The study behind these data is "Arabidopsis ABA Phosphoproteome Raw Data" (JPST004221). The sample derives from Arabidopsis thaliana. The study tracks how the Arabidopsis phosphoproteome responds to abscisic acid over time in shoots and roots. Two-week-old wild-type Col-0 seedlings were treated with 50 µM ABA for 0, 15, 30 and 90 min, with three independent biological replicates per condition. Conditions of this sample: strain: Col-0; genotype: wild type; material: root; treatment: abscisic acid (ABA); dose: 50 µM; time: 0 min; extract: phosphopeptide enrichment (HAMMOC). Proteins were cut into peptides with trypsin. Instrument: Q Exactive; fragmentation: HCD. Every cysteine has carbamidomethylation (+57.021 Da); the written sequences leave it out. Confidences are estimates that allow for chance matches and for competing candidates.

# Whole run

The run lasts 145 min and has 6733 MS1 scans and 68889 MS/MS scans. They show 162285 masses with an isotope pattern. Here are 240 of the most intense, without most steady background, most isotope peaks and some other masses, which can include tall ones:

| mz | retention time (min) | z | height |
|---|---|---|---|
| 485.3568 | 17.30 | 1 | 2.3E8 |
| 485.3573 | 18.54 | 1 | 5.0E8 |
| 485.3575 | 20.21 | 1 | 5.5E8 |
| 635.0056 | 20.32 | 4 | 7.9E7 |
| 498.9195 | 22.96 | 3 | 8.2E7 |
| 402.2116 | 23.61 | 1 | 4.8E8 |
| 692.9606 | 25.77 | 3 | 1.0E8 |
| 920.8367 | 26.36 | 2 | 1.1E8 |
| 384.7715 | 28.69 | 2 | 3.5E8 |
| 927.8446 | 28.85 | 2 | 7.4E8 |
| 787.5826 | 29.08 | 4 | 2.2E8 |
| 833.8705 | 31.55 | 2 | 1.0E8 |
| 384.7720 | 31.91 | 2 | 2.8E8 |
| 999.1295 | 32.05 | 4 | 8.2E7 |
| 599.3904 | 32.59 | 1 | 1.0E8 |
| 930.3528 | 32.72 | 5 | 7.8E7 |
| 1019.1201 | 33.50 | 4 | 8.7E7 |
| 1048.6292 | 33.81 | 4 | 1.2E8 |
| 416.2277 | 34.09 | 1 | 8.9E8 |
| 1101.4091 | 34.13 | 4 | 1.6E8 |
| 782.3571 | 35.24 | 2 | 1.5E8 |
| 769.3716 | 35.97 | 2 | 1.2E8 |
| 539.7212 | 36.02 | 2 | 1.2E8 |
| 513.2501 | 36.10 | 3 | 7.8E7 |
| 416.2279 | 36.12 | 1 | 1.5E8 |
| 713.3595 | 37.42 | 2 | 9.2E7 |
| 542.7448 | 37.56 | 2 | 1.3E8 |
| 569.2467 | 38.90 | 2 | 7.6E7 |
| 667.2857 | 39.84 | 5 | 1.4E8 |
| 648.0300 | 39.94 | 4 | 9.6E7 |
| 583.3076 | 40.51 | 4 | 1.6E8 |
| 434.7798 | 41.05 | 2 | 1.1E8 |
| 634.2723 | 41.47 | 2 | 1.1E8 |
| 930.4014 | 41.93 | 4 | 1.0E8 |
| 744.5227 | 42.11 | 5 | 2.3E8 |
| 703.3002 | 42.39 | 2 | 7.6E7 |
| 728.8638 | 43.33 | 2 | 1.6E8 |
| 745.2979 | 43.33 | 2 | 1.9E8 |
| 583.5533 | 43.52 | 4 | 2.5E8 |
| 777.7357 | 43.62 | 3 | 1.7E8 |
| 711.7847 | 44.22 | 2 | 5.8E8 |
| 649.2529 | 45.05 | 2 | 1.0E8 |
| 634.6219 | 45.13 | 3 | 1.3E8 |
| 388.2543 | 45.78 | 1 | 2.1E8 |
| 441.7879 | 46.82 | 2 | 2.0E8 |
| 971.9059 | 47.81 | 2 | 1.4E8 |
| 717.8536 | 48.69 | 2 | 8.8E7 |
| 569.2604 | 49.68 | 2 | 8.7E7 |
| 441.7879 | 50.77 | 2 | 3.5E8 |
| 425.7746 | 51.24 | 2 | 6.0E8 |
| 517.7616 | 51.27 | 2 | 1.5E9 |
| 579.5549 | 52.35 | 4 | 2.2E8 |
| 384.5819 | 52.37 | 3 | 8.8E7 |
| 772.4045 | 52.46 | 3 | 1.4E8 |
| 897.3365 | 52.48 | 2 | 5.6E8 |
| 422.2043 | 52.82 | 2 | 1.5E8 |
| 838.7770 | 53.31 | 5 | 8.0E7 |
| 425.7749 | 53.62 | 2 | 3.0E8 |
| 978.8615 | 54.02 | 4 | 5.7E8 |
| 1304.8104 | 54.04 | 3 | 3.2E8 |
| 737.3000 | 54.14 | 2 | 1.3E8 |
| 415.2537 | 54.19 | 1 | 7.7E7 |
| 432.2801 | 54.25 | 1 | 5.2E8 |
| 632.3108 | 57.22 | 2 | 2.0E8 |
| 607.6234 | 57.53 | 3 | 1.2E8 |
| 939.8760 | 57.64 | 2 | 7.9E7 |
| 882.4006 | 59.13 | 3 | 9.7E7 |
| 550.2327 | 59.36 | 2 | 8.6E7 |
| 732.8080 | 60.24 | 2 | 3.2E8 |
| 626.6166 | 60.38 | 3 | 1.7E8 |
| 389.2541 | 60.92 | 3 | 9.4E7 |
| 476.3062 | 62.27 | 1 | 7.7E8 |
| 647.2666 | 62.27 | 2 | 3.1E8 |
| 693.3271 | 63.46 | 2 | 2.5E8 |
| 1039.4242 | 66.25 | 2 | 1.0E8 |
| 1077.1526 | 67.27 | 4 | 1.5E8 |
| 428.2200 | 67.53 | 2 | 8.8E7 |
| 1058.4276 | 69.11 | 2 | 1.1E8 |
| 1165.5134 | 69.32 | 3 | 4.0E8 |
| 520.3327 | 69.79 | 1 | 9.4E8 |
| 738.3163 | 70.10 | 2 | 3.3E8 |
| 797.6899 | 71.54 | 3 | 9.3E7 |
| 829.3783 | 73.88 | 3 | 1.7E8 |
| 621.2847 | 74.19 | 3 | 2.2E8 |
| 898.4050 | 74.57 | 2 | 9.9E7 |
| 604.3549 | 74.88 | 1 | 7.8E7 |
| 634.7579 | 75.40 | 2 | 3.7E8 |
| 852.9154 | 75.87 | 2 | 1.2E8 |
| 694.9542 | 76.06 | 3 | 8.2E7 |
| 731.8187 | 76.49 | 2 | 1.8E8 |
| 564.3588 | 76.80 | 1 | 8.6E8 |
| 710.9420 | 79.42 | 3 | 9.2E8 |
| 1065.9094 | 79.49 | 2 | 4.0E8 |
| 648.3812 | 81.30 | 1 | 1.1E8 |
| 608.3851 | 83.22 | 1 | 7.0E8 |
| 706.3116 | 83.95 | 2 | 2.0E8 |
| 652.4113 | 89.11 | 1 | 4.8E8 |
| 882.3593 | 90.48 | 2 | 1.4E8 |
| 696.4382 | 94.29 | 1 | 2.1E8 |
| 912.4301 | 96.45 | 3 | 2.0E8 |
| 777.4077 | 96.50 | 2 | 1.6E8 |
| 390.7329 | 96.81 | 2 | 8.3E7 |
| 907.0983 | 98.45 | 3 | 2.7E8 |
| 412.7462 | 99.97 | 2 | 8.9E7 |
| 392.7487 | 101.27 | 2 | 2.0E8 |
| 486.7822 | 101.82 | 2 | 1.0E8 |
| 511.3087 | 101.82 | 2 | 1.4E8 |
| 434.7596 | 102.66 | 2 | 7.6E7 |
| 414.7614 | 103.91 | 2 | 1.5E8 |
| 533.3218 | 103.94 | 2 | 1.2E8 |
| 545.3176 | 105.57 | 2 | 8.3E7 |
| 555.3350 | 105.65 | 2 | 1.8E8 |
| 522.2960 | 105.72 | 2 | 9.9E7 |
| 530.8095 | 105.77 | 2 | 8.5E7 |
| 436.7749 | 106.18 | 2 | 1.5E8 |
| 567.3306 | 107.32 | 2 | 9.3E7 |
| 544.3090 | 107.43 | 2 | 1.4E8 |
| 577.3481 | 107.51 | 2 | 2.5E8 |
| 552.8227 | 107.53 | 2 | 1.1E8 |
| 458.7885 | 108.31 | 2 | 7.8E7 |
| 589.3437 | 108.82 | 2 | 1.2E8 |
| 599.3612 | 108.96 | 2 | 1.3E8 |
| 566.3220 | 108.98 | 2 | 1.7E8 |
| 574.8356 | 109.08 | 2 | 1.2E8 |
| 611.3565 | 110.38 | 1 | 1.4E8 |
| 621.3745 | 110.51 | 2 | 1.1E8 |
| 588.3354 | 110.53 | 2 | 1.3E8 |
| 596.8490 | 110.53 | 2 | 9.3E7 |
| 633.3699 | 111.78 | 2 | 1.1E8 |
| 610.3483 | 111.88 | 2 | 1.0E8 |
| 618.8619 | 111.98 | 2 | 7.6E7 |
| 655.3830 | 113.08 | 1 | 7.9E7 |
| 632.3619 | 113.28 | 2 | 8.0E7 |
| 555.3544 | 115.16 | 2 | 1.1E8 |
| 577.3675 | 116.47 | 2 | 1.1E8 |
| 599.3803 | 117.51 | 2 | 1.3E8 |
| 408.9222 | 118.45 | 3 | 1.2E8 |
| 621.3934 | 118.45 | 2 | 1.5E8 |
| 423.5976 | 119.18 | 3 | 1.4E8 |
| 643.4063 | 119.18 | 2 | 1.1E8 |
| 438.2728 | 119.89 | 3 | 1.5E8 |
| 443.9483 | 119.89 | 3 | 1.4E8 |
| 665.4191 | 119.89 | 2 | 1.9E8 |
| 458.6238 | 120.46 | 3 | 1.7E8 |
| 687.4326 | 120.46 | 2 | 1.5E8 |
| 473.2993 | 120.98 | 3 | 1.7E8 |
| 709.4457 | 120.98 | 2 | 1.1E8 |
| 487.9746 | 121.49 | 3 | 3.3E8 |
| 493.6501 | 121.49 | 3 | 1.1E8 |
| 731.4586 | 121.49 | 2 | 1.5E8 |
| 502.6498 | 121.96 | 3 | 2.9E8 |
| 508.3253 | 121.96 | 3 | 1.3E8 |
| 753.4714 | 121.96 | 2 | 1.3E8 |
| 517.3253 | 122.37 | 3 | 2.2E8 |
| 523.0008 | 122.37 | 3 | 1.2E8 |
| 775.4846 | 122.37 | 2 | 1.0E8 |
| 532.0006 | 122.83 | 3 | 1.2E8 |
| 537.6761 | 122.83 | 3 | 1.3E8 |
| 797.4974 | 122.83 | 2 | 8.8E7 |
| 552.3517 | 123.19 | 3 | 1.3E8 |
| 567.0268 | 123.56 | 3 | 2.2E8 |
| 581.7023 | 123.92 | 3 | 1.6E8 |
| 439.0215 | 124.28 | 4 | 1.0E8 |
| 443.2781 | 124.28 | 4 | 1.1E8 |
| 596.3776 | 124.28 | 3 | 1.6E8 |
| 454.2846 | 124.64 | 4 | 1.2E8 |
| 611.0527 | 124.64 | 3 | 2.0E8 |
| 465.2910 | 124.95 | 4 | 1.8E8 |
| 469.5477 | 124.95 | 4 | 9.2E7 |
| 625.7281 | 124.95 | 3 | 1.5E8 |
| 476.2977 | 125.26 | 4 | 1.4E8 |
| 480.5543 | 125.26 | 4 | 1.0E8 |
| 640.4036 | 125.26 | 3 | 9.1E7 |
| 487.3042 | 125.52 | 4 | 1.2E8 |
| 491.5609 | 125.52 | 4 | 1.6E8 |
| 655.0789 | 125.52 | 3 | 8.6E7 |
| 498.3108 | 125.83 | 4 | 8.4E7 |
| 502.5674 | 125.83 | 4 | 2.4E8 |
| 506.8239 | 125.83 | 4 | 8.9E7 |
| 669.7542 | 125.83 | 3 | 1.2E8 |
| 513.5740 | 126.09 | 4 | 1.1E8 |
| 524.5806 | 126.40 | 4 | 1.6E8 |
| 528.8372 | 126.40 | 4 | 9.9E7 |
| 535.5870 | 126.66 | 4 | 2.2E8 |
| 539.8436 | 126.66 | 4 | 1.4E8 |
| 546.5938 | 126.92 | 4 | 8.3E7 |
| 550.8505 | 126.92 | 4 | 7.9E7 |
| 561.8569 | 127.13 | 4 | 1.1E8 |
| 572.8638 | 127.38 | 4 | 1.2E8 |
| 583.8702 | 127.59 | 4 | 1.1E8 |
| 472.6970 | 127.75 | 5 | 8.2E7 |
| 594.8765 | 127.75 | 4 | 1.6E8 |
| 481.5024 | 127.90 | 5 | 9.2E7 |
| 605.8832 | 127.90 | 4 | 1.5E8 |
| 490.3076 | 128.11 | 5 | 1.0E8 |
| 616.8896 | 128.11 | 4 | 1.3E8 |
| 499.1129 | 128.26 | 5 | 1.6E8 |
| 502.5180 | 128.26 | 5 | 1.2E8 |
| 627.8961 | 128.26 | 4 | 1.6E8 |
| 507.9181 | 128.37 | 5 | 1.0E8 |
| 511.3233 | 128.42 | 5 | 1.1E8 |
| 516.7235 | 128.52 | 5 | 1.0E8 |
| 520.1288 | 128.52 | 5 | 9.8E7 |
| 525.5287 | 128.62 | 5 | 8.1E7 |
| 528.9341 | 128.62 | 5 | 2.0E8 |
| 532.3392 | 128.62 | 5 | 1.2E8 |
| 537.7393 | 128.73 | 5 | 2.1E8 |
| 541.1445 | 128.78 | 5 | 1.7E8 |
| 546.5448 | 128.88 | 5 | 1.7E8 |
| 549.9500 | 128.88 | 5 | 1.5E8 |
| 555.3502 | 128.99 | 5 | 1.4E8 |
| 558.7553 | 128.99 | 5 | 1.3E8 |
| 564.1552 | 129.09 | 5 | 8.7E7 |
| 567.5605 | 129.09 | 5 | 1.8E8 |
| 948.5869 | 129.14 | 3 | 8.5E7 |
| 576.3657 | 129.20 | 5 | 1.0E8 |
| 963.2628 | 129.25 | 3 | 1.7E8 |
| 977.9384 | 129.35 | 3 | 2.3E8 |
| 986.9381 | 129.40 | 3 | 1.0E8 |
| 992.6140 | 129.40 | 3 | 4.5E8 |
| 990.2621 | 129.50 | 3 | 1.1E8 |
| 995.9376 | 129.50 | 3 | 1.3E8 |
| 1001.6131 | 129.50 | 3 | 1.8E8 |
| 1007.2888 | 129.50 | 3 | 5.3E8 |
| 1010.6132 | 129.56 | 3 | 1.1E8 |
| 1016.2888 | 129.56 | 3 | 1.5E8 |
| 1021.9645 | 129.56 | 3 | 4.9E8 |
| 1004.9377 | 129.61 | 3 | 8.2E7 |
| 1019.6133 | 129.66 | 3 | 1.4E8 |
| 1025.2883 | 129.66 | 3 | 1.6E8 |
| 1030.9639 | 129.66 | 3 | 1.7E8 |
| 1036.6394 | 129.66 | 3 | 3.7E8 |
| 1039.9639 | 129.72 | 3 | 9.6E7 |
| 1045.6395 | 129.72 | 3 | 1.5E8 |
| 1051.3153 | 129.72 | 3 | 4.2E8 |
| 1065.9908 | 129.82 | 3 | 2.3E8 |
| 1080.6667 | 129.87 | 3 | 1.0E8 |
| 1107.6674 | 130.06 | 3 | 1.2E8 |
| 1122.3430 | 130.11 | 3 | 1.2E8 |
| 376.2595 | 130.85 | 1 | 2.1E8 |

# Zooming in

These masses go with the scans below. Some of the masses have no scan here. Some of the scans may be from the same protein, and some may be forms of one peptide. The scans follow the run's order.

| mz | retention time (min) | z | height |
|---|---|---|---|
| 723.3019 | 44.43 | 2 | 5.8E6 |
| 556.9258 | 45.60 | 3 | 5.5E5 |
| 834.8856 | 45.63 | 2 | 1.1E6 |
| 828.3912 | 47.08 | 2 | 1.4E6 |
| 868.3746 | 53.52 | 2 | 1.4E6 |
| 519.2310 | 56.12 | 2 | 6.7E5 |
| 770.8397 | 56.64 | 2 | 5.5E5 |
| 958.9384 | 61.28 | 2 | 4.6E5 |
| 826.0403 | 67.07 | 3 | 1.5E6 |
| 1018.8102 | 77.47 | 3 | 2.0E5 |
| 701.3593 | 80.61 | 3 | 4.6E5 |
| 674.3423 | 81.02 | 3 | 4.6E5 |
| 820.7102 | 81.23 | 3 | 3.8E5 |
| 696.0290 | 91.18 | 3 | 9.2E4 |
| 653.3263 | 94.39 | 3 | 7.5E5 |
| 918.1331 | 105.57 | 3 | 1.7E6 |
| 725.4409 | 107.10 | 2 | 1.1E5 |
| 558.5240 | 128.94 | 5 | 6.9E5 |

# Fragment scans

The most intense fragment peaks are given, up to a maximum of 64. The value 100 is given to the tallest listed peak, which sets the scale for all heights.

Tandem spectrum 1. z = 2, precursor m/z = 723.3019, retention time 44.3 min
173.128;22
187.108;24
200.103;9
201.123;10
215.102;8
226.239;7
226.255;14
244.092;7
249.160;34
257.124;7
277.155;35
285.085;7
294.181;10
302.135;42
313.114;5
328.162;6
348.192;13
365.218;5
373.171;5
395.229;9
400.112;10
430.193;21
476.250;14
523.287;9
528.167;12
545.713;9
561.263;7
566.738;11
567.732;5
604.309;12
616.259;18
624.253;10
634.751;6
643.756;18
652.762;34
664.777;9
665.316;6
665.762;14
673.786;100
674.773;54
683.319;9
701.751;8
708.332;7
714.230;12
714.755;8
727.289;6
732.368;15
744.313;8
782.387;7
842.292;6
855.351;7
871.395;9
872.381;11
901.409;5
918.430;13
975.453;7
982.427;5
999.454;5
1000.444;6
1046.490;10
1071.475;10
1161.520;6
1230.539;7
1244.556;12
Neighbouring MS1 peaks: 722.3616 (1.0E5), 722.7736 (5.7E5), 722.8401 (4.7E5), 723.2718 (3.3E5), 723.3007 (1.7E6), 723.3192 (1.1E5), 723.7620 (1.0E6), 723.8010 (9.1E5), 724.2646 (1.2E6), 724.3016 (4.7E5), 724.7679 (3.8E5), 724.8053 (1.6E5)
Leading candidate: YLAQQQGEGADS(+79.97)V (prob. 0.99)
Matched peaks:
y2-H3PO4: 187.108
int(AQ): 200.103
int(GEG): 244.092
a2: 249.160
int(QQ): 257.124
b2: 277.155
y2: 285.085
y3-H3PO4: 302.135
int(AQQ): 328.162
b3: 348.192
y4-H3PO4: 373.171
y3: 400.112
y5-H3PO4: 430.193
b4: 476.250
y5: 528.167
b5: 604.309
y7-H3PO4: 616.259
y7: 714.230
b6: 732.368
y8-H3PO4: 744.313
y8: 842.292
y9-H3PO4: 872.381
b8-NH3: 901.409
b8: 918.430
b9: 975.453
b10: 1046.490
y11-H3PO4: 1071.475
b11: 1161.520
b12-H3PO4: 1230.539
Likely also present: SISSAQYFGDQNK (2+, m/z 722.84): b2 201.123, y5 561.263, y6 708.332, y7 871.395, y8 999.454, y11 1244.556

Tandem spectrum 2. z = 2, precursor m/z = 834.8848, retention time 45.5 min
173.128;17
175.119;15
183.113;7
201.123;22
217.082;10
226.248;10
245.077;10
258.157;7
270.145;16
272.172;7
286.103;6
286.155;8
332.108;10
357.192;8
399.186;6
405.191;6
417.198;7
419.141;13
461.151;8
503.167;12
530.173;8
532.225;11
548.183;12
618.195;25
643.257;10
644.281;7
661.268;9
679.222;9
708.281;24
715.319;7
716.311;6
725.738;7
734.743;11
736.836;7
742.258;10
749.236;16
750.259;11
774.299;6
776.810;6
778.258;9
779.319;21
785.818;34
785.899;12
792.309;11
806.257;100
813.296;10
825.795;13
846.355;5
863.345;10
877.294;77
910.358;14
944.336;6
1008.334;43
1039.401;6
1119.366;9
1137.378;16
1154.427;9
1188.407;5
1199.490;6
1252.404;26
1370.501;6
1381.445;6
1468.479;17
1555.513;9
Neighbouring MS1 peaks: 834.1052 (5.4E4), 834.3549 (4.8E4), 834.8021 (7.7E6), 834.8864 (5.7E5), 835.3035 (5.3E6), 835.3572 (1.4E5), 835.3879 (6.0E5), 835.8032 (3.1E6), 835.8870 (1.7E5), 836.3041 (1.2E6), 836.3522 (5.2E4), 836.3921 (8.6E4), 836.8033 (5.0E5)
Leading candidate: VWAINSDGAESPS(+79.97)KK (prob. 0.25); or VWAINSDGAES(+79.97)PSKK (prob. 0.20); or LSS(+79.97)MPWQNELVQR as its M+1 isotope (prob. 0.10); or VWAINS(+79.97)DGAESPSKK (prob. 0.10)
Matched peaks (first sequence):
a2: 258.157
b2: 286.155
b3: 357.192
prec-H3PO4 2+: 785.899
y11: 1199.490

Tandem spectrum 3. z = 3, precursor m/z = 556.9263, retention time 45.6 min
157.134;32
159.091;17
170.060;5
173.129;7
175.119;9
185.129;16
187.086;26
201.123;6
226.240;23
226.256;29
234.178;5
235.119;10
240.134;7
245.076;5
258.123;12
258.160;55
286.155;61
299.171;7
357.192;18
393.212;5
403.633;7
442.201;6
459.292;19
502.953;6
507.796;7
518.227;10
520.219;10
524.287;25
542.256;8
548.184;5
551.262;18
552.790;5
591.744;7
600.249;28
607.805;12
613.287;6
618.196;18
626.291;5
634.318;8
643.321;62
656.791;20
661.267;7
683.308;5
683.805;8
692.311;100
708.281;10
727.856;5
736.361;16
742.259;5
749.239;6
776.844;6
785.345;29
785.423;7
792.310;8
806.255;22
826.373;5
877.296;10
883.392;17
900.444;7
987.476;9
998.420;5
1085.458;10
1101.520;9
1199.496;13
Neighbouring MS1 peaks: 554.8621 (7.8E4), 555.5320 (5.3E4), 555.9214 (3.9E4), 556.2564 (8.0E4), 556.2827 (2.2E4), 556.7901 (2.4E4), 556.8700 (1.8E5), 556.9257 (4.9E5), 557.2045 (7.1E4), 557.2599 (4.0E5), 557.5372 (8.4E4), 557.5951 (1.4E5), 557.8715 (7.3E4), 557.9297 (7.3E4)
Leading candidate: VWAINSDGAES(+79.97)PSKK (prob. 0.99)
Matched peaks:
int(AI-CO): 157.134
imm. W: 159.091
int(AI): 185.129
int(WA): 258.123
a2: 258.160
b2: 286.155
int(AIN): 299.171
b3: 357.192
y8-H3PO4 2+: 393.212
y8 2+: 442.201
y4: 459.292
y11-H3PO4 2+: 551.262
y11 2+: 600.249
y12-H3PO4 2+: 607.805
y5: 626.291
y13-H3PO4 2+: 643.321
y12 2+: 656.791
y13-H2O 2+: 683.308
y13-H2O 2+ iso1: 683.805
y13 2+: 692.311
y14-H3PO4 2+: 736.361
y14-NH3 2+: 776.844
y14 2+: 785.345
y8-H3PO4: 785.423
y7: 826.373
y8: 883.392
y9-H3PO4: 900.444
y10-H3PO4: 987.476
y9: 998.420
y10: 1085.458
y11-H3PO4: 1101.520
y11: 1199.496

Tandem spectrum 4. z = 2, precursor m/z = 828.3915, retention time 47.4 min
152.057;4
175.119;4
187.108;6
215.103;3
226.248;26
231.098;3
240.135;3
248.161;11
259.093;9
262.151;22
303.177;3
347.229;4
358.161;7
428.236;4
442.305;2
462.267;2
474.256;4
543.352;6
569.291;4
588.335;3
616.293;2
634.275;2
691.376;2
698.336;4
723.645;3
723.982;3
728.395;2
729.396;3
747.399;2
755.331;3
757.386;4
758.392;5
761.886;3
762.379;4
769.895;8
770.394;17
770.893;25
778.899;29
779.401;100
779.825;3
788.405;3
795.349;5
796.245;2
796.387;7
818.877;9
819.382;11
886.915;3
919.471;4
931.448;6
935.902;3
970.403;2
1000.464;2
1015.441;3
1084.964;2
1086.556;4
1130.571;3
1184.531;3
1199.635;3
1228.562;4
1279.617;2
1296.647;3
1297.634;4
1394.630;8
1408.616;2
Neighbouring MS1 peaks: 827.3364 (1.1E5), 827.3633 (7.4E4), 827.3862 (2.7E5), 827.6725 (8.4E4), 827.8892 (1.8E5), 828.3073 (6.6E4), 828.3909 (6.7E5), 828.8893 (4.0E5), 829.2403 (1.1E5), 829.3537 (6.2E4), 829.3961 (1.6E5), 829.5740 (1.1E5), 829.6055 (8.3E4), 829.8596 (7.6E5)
Leading candidate: RRDSEES(+79.97)LLLDSR (prob. 0.40); or RRDS(+79.97)EESLLLDSR (prob. 0.40); or RRDSEESLLLDS(+79.97)R (prob. 0.10)
Matched peaks (first sequence):
y1: 175.119
y2: 262.151
b3: 428.236
prec-H3PO4 2+: 779.401
prec-H2O 2+: 819.382
y10-H3PO4: 1130.571
b11-H3PO4: 1296.647
b11: 1394.630

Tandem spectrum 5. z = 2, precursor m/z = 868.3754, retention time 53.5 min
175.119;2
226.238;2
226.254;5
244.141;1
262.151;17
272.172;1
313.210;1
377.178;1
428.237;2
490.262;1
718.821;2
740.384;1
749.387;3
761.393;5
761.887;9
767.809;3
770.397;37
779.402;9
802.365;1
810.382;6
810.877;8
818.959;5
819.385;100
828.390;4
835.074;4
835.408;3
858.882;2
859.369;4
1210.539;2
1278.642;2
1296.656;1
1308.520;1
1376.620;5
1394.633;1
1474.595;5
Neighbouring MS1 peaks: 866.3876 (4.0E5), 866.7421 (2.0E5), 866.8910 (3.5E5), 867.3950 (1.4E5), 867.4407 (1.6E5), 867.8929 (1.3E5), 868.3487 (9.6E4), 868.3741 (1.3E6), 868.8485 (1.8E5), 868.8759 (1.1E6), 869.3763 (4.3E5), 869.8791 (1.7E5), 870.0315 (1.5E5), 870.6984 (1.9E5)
Leading candidate: RRDS(+79.97)EES(+79.97)LLLDSR (prob. 0.99)
Matched peaks:
y1: 175.119
y2-H2O: 244.141
y2: 262.151
b2: 313.210
y3: 377.178
b3: 428.237
y4: 490.262
prec-H3PO4 2+: 819.385
prec-H2O 2+: 859.369
y10-H3PO4: 1210.539
y10: 1308.520
b11-H3PO4: 1376.620
b11: 1474.595

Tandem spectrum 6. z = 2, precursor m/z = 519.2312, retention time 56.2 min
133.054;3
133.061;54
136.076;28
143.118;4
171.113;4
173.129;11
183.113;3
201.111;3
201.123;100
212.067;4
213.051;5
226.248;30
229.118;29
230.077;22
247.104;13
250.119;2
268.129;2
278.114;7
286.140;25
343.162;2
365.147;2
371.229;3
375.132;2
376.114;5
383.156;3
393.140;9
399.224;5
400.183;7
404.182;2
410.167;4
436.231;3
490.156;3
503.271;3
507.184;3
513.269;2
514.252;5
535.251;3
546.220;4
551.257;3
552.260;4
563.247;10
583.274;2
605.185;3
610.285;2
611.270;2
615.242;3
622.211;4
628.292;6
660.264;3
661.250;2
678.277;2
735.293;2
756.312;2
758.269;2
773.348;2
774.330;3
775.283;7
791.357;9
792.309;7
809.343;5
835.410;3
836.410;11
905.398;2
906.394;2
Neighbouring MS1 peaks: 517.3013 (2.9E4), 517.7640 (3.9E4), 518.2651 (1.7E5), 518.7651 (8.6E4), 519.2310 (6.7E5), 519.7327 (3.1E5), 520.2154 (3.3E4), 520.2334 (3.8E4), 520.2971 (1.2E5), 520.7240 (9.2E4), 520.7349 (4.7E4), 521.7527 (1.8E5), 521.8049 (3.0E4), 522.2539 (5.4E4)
Leading candidate: DLGLDNYNN (prob. 0.99)
Matched peaks:
y1: 133.061
imm. Y: 136.076
int(LG-CO): 143.118
int(LG): 171.113
a2: 201.123
b2: 229.118
y2-NH3: 230.077
y2: 247.104
int(NY-CO): 250.119
b3-H2O: 268.129
int(NY): 278.114
b3: 286.140
int(LDN): 343.162
a4: 371.229
y3-NH3: 393.140
b4: 399.224
int(GLDN): 400.183
y3: 410.167
y4-NH3: 507.184
b5: 514.252
b6-H2O: 610.285
b6-NH3: 611.270
y5-NH3: 622.211
b6: 628.292
y6-NH3: 735.293
b7-H2O: 773.348
b7-NH3: 774.330
b7: 791.357
y7-NH3: 792.309
y7: 809.343
b8: 905.398

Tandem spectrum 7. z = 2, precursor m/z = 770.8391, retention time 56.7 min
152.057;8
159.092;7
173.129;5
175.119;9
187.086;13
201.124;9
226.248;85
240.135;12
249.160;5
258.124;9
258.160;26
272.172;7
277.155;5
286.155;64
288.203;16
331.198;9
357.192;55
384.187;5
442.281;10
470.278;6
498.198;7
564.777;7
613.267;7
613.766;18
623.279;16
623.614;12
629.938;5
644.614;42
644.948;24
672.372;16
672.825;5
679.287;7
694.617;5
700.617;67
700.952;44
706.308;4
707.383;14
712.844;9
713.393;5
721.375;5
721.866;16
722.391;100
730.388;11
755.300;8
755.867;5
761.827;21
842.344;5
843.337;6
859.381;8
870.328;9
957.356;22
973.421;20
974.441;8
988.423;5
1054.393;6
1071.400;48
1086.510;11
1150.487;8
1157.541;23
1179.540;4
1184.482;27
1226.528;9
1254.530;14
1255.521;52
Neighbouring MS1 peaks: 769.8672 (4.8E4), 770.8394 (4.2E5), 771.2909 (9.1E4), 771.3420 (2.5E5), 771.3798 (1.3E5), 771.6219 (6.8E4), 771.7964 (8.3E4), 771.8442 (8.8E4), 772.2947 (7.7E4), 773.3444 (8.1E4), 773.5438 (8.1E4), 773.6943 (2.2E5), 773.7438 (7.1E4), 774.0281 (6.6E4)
Against scan 3, the neutral mass is about 128.09 Da lighter. Shared peaks include that scan's b2 and b3. Shifted by that mass: that scan's y4 to 331.198 (y3 here), y5 to 498.198 (y4 here), y8 to 755.300 (y7 here), y9 to 870.328 (y8 here), y10 to 957.356 (y9 here).
Leading candidate: VWAINSDGAES(+79.97)PSK (prob. 0.90); or VWAINSDGAESPS(+79.97)K (prob. 0.10)
Matched peaks (first sequence):
imm. W: 159.092
a2: 258.160
b2: 286.155
y3: 331.198
b3: 357.192
a4: 442.281
b4: 470.278
y4: 498.198
y7: 755.300
prec-H2O 2+: 761.827
y9-H3PO4: 859.381
y8: 870.328
y9: 957.356
y10-H3PO4: 973.421
y10: 1071.400
y11-H3PO4: 1086.510
y12-H3PO4: 1157.541
y11: 1184.482
y12: 1255.521

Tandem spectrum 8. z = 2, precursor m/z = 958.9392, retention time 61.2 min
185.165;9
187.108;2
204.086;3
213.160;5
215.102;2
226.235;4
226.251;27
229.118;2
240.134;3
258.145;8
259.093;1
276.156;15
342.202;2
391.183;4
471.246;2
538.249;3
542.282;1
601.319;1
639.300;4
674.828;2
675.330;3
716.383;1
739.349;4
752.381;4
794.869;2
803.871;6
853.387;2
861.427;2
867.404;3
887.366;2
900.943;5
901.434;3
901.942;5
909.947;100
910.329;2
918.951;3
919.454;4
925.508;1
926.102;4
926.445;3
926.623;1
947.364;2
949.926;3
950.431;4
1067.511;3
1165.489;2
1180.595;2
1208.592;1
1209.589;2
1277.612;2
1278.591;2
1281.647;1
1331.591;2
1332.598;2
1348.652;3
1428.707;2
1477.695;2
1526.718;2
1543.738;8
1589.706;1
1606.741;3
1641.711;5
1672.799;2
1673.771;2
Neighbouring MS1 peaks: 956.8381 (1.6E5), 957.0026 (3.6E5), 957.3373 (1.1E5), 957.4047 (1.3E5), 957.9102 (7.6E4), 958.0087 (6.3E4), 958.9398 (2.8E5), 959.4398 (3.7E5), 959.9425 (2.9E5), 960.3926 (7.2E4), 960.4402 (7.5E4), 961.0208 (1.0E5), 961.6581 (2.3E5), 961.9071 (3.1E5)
Leading candidate: LVEEAS(+79.97)ANRDLTFDEK (prob. 0.99)
Matched peaks:
a2: 185.165
b2: 213.160
int(VE): 229.118
y2-H2O: 258.145
int(EE): 259.093
y2: 276.156
b3: 342.202
y3: 391.183
b4: 471.246
y4: 538.249
b5: 542.282
y5: 639.300
y12-H3PO4 2+: 674.828
y12-H3PO4 2+ iso1: 675.330
y13-H3PO4 2+: 739.349
y6: 752.381
y14-H3PO4 2+: 803.871
y7: 867.404
prec-H3PO4 2+: 909.947
prec-H2O 2+: 949.926
prec-NH3 2+: 950.431
b10-H3PO4: 1067.511
b10: 1165.489
b11-H3PO4: 1180.595
y10: 1208.592
y10 iso1: 1209.589
y11-H3PO4: 1277.612
b12-H3PO4: 1281.647
y12-H3PO4: 1348.652
b13-H3PO4: 1428.707
y13-H3PO4: 1477.695
b14-H3PO4: 1543.738
y14-H3PO4: 1606.741
b14: 1641.711
b15-H3PO4: 1672.799

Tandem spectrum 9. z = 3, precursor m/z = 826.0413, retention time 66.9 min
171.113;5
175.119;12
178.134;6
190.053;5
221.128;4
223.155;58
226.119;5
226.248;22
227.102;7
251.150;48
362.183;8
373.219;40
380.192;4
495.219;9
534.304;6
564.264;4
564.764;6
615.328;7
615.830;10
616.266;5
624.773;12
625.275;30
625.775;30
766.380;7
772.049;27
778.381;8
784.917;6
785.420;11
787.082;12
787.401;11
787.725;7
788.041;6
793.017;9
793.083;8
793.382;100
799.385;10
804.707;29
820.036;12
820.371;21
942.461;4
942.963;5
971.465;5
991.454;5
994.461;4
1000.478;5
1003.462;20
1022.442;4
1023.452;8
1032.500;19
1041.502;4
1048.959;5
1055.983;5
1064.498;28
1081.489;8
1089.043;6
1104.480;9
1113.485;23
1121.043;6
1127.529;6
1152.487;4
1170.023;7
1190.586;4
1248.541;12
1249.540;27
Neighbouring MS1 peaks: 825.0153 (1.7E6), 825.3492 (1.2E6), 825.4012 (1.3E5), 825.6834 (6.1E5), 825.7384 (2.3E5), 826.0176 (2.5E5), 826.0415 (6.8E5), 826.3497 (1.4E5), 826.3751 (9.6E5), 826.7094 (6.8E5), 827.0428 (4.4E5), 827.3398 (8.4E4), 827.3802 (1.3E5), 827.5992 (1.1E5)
Leading candidate: HIEDTWM(+15.99)QELNANRPAT(+79.97)PTR (prob. 0.75); or HIEDT(+79.97)WM(+15.99)QELNANRPATPTR (prob. 0.15)
Matched peaks (first sequence):
y1: 175.119
a2: 223.155
b2: 251.150
b3-H2O: 362.183
y3: 373.219
b3: 380.192
b4: 495.219
y5: 625.275
prec-H3PO4 3+: 793.382
prec-CH4SO 3+: 804.707
prec-H2O 3+: 820.036
prec-NH3 3+: 820.371
y16-H3PO4 2+: 942.461
y16-H3PO4 2+ iso1: 942.963
y16 2+: 991.454
b17-H3PO4 2+: 1003.462
y17 2+: 1048.959
y18-H3PO4 2+: 1064.498
y18-CH4SO 2+: 1081.489
y18-H2O 2+: 1104.480
y18 2+: 1113.485
y19-H3PO4 2+: 1121.043
y19 2+: 1170.023

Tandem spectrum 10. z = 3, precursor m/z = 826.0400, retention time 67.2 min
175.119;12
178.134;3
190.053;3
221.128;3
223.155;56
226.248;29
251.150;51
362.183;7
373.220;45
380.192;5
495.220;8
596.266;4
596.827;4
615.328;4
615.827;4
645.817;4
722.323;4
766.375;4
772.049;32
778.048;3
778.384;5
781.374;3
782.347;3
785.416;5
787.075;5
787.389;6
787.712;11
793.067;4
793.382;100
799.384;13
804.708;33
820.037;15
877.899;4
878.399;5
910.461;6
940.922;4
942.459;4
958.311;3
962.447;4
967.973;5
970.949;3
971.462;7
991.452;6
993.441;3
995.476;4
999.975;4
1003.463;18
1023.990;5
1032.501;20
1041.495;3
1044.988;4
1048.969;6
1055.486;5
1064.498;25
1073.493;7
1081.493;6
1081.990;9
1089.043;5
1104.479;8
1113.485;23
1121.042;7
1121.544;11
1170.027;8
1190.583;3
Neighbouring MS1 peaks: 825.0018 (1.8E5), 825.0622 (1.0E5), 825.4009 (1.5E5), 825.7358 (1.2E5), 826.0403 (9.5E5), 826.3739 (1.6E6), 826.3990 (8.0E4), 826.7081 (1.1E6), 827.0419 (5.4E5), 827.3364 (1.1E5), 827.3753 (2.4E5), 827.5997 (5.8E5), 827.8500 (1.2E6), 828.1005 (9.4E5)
Leading candidate: HIEDTWM(+15.99)QELNANRPAT(+79.97)PTR (prob. 0.99)
Matched peaks:
y1: 175.119
a2: 223.155
b2: 251.150
b3-H2O: 362.183
y3: 373.220
b3: 380.192
b4: 495.220
b5: 596.266
y11-H3PO4 2+: 596.827
y11 2+: 645.817
y6: 722.323
b6: 782.347
prec-H3PO4 3+: 793.382
prec-CH4SO 3+: 804.708
prec-H2O 3+: 820.037
b14 2+: 877.899
b14 2+ iso1: 878.399
y15 2+: 940.922
y16-H3PO4 2+: 942.459
y16 2+: 991.452
b8-CH4SO: 993.441
y17-H3PO4 2+: 999.975
b17-H3PO4 2+: 1003.463
y17 2+: 1048.969
y18-H3PO4 2+: 1064.498
y18-CH4SO 2+: 1081.493
y18-CH4SO 2+ iso1: 1081.990
y18-H2O 2+: 1104.479
y18 2+: 1113.485
y19-H3PO4 2+: 1121.042
y19-H3PO4 2+ iso1: 1121.544
y19 2+: 1170.027

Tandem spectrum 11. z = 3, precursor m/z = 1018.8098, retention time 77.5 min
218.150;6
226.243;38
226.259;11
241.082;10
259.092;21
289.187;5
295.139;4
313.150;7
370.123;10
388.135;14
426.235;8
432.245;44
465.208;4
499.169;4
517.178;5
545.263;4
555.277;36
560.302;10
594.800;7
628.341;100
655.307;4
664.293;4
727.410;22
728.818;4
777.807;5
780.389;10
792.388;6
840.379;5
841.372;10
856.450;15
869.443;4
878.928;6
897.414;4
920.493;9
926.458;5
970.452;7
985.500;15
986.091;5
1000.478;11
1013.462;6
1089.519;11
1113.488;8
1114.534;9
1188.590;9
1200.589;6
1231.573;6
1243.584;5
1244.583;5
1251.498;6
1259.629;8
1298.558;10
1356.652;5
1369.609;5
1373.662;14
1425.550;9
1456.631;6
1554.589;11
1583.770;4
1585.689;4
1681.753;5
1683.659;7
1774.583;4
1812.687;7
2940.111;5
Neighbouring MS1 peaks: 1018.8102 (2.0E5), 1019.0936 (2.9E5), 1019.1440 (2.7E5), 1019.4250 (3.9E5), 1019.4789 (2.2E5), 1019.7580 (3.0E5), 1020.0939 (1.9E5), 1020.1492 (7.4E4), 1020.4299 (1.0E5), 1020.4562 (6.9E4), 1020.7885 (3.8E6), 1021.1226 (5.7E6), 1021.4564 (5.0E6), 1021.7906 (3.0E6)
Leading candidate: TPEQQATLGYVANPSQAGQSEGS(+79.97)LGAPSTK (prob. 0.85)
Matched peaks:
int(PSQ-H2O): 295.139
int(PSQ): 313.150
y4: 432.245
y6: 560.302
b6: 655.307
y17-H3PO4 2+: 792.388
y8: 840.379
y17 2+: 841.372
b8: 869.443
y9: 897.414
b9: 926.458
b10: 1089.519
y11: 1113.488
b11: 1188.590
y13-H3PO4: 1200.589
b12: 1259.629
y13: 1298.558
b13-NH3: 1356.652
y14: 1369.609
b13: 1373.662
y17-H3PO4: 1583.770
y17: 1681.753

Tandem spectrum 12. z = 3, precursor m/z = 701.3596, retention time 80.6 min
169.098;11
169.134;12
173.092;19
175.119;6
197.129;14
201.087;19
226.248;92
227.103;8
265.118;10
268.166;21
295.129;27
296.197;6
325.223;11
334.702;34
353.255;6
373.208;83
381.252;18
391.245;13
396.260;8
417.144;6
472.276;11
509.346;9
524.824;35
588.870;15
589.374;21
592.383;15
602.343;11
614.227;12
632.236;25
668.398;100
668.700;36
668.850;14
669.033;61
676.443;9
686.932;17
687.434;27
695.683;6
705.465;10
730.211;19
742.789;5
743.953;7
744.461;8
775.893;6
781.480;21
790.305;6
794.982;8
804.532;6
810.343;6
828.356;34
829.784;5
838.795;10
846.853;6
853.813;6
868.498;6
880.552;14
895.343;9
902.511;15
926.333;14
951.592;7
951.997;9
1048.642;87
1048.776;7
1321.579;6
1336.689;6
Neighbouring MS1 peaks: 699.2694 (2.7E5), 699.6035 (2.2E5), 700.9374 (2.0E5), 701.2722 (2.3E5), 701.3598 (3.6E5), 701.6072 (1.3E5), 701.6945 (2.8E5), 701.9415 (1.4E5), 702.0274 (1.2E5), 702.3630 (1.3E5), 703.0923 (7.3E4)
Leading candidate: AES(+79.97)M(+15.99)TNPVKPAVLPVVPEK (prob. 0.70); or AESM(+15.99)T(+79.97)NPVKPAVLPVVPEK (prob. 0.25)
Matched peaks (first sequence):
int(PA): 169.098
int(PV-CO): 169.134
a2: 173.092
int(PV): 197.129
b2: 201.087
int(PE): 227.103
int(PAV): 268.166
int(PVV): 296.197
int(PVK): 325.223
y6 2+: 334.702
y3: 373.208
int(PAVL): 381.252
y7 2+: 391.245
int(VKPA): 396.260
b4-H3PO4: 417.144
y4: 472.276
y10 2+: 524.824
y11 2+: 588.870
y11 2+ iso1: 589.374
int(PVKPAV): 592.383
b6-H3PO4: 632.236
y6: 668.398
prec-H3PO4 3+: 668.700
b13-H3PO4 2+: 668.850
prec-H3PO4 3+ iso1: 669.033
y13 2+: 686.932
y13 2+ iso1: 687.434
prec-NH3 3+: 695.683
b6: 730.211
y14 2+: 743.953
y14 2+ iso1: 744.461
y7: 781.480
b8-H3PO4: 828.356
y8: 880.552
y17-H3PO4 2+: 902.511
b8: 926.333
y9: 951.592
y10: 1048.642
b12: 1321.579
b13-H3PO4: 1336.689

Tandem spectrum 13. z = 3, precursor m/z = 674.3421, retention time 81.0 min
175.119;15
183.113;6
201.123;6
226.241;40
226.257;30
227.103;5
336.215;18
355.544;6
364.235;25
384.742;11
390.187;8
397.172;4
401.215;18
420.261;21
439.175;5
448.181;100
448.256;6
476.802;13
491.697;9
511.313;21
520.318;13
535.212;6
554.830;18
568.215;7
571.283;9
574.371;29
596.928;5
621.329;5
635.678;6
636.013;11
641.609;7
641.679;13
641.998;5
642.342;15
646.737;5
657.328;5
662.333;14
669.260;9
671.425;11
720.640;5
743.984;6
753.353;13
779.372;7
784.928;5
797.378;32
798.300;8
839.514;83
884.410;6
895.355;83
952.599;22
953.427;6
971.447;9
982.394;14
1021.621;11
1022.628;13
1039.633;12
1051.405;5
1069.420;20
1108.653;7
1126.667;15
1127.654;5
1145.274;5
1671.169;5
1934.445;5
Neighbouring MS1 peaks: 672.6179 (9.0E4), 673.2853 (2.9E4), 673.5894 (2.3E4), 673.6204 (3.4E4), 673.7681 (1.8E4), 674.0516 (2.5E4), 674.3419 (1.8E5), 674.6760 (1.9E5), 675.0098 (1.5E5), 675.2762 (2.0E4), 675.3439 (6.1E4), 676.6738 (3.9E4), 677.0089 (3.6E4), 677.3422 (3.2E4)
Leading candidate: LIHPLPPALSSPETS(+79.97)PER (prob. 0.98)
Matched peaks:
y1: 175.119
int(LS-H2O): 183.113
int(LS): 201.123
int(PE): 227.103
b6 2+: 336.215
b3: 364.235
b7 2+: 384.742
y3: 401.215
b8 2+: 420.261
y7-H2O 2+: 439.175
y7 2+: 448.181
b9 2+: 476.802
y8 2+: 491.697
b10-H2O 2+: 511.313
b10 2+: 520.318
y9 2+: 535.212
b11-H2O 2+: 554.830
y4: 568.215
y5-H3PO4: 571.283
b5: 574.371
prec-H3PO4 3+: 641.679
y5: 669.260
b6: 671.425
y7-H3PO4: 797.378
y6: 798.300
b8: 839.514
y8-H3PO4: 884.410
y7: 895.355
b9: 952.599
y9-H3PO4: 971.447
y8: 982.394
b10-H2O: 1021.621
b10-H2O iso1: 1022.628
b10: 1039.633
y9-H2O: 1051.405
y9: 1069.420
b11-H2O: 1108.653
b11: 1126.667

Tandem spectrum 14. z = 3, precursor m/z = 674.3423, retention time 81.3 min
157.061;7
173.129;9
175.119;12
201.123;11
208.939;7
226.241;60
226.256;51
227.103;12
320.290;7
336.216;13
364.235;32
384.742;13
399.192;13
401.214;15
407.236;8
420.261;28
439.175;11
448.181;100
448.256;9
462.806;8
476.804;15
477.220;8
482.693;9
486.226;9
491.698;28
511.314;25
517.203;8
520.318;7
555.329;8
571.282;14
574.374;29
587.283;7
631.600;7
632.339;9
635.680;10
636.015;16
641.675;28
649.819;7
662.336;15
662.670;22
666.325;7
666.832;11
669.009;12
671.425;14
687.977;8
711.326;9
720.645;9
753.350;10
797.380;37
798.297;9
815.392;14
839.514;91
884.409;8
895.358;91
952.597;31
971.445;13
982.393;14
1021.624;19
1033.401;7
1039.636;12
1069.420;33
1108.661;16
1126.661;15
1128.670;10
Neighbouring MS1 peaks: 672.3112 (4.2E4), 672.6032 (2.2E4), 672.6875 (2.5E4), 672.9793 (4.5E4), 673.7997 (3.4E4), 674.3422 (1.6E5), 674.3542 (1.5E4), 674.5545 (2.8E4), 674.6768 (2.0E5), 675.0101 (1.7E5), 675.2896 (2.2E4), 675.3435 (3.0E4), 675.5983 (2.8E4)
The same precursor as scan 13 and at about the same time. Shared peaks include that scan's y1, y3, y6, y7, y7 2+, y8, y8 2+ and y9.
Leading candidate: LIHPLPPALSSPETS(+79.97)PER (prob. 0.90); or LIHPLPPALSSPET(+79.97)SPER (prob. 0.10)
Matched peaks (first sequence):
int(LS-CO): 173.129
y1: 175.119
int(LS): 201.123
int(PE): 227.103
b6 2+: 336.216
b3: 364.235
b7 2+: 384.742
y7-H3PO4 2+: 399.192
y3: 401.214
b8 2+: 420.261
y7-H2O 2+: 439.175
y7 2+: 448.181
b9 2+: 476.804
y8-H2O 2+: 482.693
y9-H3PO4 2+: 486.226
y8 2+: 491.698
b10-H2O 2+: 511.314
b10 2+: 520.318
y5-H3PO4: 571.282
b5: 574.374
b6: 671.425
y7-H3PO4: 797.380
y6: 798.297
b8: 839.514
y8-H3PO4: 884.409
y7: 895.358
b9: 952.597
y9-H3PO4: 971.445
y8: 982.393
b10-H2O: 1021.624
b10: 1039.636
y9: 1069.420
b11-H2O: 1108.661
b11: 1126.661

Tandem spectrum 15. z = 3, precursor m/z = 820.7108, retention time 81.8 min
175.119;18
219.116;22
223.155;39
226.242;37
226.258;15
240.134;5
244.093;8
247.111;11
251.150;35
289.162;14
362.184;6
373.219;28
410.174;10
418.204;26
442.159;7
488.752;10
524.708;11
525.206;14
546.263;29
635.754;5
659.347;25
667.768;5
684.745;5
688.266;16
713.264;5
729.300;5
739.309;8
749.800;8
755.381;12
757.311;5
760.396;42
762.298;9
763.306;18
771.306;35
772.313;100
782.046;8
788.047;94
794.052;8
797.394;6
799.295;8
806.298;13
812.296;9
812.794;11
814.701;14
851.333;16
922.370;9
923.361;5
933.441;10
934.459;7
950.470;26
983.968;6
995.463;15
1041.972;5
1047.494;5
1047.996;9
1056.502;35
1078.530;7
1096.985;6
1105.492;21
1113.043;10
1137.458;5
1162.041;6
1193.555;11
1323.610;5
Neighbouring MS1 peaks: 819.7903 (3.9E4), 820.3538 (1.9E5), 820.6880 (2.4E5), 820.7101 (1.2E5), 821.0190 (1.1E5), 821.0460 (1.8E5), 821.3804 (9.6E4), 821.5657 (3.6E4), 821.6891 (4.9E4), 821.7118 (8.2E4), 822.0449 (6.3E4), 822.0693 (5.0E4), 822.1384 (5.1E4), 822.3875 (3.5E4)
Compared with scan 10, this peptide measures about 15.99 Da lighter. The peaks in common include scan 10's b2, y1 and y3. Shifted by that mass, divided by the ion's charge: that scan's y18 2+ to 1105.492, y19 2+ to 1162.041.
Leading candidate: HIEDTWMQELNANRPAT(+79.97)PTR (prob. 0.70); or HIEDT(+79.97)WMQELNANRPATPTR (prob. 0.15)
Matched peaks (first sequence):
y1: 175.119
a2: 223.155
b2: 251.150
b3-H2O: 362.184
y3: 373.219
prec-H3PO4 3+: 788.047
prec-H2O 3+: 814.701
y16-H3PO4 2+: 934.459
b17-H3PO4 2+: 995.463
y18-H3PO4 2+: 1056.502
y18-NH3 2+: 1096.985
y18 2+: 1105.492
y19-H3PO4 2+: 1113.043
y19 2+: 1162.041

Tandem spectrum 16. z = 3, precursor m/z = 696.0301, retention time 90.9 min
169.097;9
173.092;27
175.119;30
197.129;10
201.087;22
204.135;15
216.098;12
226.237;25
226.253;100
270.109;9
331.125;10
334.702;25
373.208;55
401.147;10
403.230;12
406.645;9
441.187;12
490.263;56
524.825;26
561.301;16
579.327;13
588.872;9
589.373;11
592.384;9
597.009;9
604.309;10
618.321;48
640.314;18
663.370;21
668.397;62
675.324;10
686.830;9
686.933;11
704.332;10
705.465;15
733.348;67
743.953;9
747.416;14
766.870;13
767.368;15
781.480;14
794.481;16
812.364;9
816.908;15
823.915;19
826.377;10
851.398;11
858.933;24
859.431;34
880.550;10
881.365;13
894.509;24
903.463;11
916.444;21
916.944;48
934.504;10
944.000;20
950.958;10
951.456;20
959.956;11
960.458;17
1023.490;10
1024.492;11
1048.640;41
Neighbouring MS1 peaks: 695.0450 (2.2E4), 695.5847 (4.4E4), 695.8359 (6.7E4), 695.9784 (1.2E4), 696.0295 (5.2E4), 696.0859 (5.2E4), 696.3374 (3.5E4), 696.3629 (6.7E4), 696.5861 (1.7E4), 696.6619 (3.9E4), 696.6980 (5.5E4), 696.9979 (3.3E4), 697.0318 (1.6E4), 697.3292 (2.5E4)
Leading candidate: AES(+79.97)MTNPVKPAVLPVVPEK (prob. 0.95)
Matched peaks:
a2: 173.092
b2: 201.087
b3-H3PO4: 270.109
y6 2+: 334.702
y3: 373.208
b4-H3PO4: 401.147
y10 2+: 524.825
y11 2+: 588.872
y11 2+ iso1: 589.373
int(PVKPAV): 592.384
b12-H3PO4 2+: 604.309
prec-H3PO4 3+: 663.370
y6: 668.397
y13 2+: 686.933
y14 2+: 743.953
y7: 781.480
y15 2+: 794.481
b8-H3PO4: 812.364
y8: 880.550
y17-H3PO4 2+: 894.509
y10: 1048.640
Likely also present: IGIAHSPAWFEAHDLADSQDGASIDR (4+, m/z 695.58): y1 175.119, y3 403.230, y4 490.263, y5 561.301, b6 579.327, y6 618.321, y7 733.348, b8 747.416

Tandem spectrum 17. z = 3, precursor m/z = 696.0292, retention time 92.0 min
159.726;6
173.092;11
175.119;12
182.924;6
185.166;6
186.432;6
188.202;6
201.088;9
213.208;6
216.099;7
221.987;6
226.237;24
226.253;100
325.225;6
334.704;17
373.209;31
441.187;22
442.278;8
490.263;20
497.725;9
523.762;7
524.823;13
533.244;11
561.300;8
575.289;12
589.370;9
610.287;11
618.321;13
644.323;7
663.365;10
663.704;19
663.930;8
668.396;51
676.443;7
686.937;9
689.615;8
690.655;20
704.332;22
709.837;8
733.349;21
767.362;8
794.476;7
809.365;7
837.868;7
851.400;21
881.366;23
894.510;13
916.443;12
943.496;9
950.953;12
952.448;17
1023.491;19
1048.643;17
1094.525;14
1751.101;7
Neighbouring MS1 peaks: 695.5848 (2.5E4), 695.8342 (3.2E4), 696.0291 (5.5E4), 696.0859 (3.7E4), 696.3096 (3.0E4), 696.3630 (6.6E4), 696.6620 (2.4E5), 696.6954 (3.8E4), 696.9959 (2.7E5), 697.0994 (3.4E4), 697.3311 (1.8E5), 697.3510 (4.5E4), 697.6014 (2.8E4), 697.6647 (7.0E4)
Same precursor as scan 16. Recurring here: scan 16's b2, y3, y6, y6 2+, y10, y10 2+, y13 2+ and y15 2+.
Leading candidate: AES(+79.97)MTNPVKPAVLPVVPEK (prob. 0.85); or AESMT(+79.97)NPVKPAVLPVVPEK (prob. 0.05)
Matched peaks (first sequence):
a2: 173.092
b2: 201.088
int(PVK): 325.225
y6 2+: 334.704
y3: 373.209
y10 2+: 524.823
prec-H3PO4 3+: 663.365
prec-H3PO4 3+ iso1: 663.704
y6: 668.396
y13 2+: 686.937
b13 2+: 709.837
y15 2+: 794.476
y17-H3PO4 2+: 894.510
y17 2+: 943.496
y10: 1048.643
Likely also present: IGIAHSPAWFEAHDLADSQDGASIDR (4+, m/z 695.58): y1 175.119, y4 490.263, y5 561.300, y6 618.321, y7 733.349

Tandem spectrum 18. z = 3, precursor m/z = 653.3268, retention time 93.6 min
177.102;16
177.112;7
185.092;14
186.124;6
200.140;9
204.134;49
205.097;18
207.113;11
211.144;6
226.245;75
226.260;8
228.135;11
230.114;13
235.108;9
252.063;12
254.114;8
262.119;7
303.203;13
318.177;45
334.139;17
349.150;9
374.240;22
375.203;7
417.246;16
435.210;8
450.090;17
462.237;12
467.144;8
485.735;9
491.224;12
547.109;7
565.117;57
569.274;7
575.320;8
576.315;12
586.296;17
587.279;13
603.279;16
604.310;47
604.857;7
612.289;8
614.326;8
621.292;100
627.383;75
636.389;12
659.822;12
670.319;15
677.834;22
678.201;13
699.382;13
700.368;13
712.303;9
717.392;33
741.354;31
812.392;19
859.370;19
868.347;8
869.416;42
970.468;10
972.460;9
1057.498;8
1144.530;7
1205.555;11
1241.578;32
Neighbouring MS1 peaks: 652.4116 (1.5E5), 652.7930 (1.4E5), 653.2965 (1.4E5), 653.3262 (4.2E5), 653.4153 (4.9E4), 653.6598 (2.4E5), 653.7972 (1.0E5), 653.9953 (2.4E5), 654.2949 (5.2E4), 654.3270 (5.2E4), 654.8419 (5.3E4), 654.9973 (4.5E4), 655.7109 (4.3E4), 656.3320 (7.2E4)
Leading candidate: unassigned

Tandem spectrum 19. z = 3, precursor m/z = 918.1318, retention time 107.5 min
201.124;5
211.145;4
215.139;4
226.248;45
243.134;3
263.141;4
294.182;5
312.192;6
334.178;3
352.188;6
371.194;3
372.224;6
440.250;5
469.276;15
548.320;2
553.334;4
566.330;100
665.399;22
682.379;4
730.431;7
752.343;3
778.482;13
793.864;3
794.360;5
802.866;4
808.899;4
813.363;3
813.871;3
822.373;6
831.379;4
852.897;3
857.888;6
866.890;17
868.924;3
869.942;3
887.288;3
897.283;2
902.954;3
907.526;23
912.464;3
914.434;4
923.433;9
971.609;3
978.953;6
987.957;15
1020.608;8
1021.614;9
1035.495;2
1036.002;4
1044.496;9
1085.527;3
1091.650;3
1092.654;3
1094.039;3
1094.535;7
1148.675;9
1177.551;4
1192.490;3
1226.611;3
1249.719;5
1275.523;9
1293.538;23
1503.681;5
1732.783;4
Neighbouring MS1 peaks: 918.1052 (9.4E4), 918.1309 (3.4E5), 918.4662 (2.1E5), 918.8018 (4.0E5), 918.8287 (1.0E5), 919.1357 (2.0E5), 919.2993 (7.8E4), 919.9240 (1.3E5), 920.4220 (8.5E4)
Leading candidate: no peptide assigned

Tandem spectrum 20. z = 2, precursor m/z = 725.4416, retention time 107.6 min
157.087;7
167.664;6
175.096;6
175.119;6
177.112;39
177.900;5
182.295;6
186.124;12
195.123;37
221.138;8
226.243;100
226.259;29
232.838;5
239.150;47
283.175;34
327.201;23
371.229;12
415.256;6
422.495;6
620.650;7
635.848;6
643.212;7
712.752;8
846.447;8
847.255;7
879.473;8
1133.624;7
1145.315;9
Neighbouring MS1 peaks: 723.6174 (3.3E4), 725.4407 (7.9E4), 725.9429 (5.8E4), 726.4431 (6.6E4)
Leading candidate: unassigned

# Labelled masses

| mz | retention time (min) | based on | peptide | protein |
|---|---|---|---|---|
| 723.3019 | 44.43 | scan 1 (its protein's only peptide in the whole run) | YLAQQQGEGADS(+79.97)V | PVA42 (rests on one peptide) |
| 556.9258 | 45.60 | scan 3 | VWAINSDGAES(+79.97)PSKK | At2g35430 |
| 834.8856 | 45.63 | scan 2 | VWAINSDGAESPS(+79.97)KK (only a guess) | At2g35430, if the peptide is right |
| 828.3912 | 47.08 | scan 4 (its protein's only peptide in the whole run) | RRDSEES(+79.97)LLLDSR (site uncertain) | At2g32040 (rests on one peptide) |
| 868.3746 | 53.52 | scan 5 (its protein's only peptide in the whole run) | RRDS(+79.97)EES(+79.97)LLLDSR | At2g32040 (rests on one peptide) |
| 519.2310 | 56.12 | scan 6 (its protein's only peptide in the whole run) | DLGLDNYNN | F17I5.130 (rests on one peptide) |
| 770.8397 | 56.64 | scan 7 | VWAINSDGAES(+79.97)PSK (site uncertain) | At2g35430 |
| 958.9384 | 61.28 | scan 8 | LVEEAS(+79.97)ANRDLTFDEK | GTE3 |
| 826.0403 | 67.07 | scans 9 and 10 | HIEDTWM(+15.99)QELNANRPAT(+79.97)PTR | BSL2 |
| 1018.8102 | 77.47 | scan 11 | TPEQQATLGYVANPSQAGQSEGS(+79.97)LGAPSTK | hypothetical protein (A0A7G2FCY5) |
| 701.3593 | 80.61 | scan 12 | AES(+79.97)M(+15.99)TNPVKPAVLPVVPEK (site uncertain) | GTE3 |
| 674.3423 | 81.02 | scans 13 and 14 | LIHPLPPALSSPETS(+79.97)PER | BSL2 |
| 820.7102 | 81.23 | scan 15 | HIEDTWMQELNANRPAT(+79.97)PTR (site uncertain) | BSL2 |
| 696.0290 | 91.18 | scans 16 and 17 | AES(+79.97)MTNPVKPAVLPVVPEK | GTE3 |
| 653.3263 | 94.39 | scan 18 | unknown | - |
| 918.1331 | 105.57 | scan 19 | unknown | - |
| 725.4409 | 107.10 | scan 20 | unknown | - |
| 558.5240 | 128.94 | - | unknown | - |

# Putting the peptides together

- Scans 3 and 7: 2 peptides of Zinc finger CCCH domain-containing protein 28 (At2g35430, Q5PP65). These scans cover residues 44-58 of its 252 residues. Scan 2 may belong here too.
- Scans 8, 12, 16 and 17: 2 peptides of Transcription factor GTE3, chloroplastic (GTE3, Q9S7T1). These scans cover residues 279-313 of its 461 residues.
- Scans 9, 10, 13, 14 and 15: 2 peptides of Serine/threonine-protein phosphatase BSL2 (BSL2, Q9SJF0). These scans cover residues 965-1002 of its 1018 residues.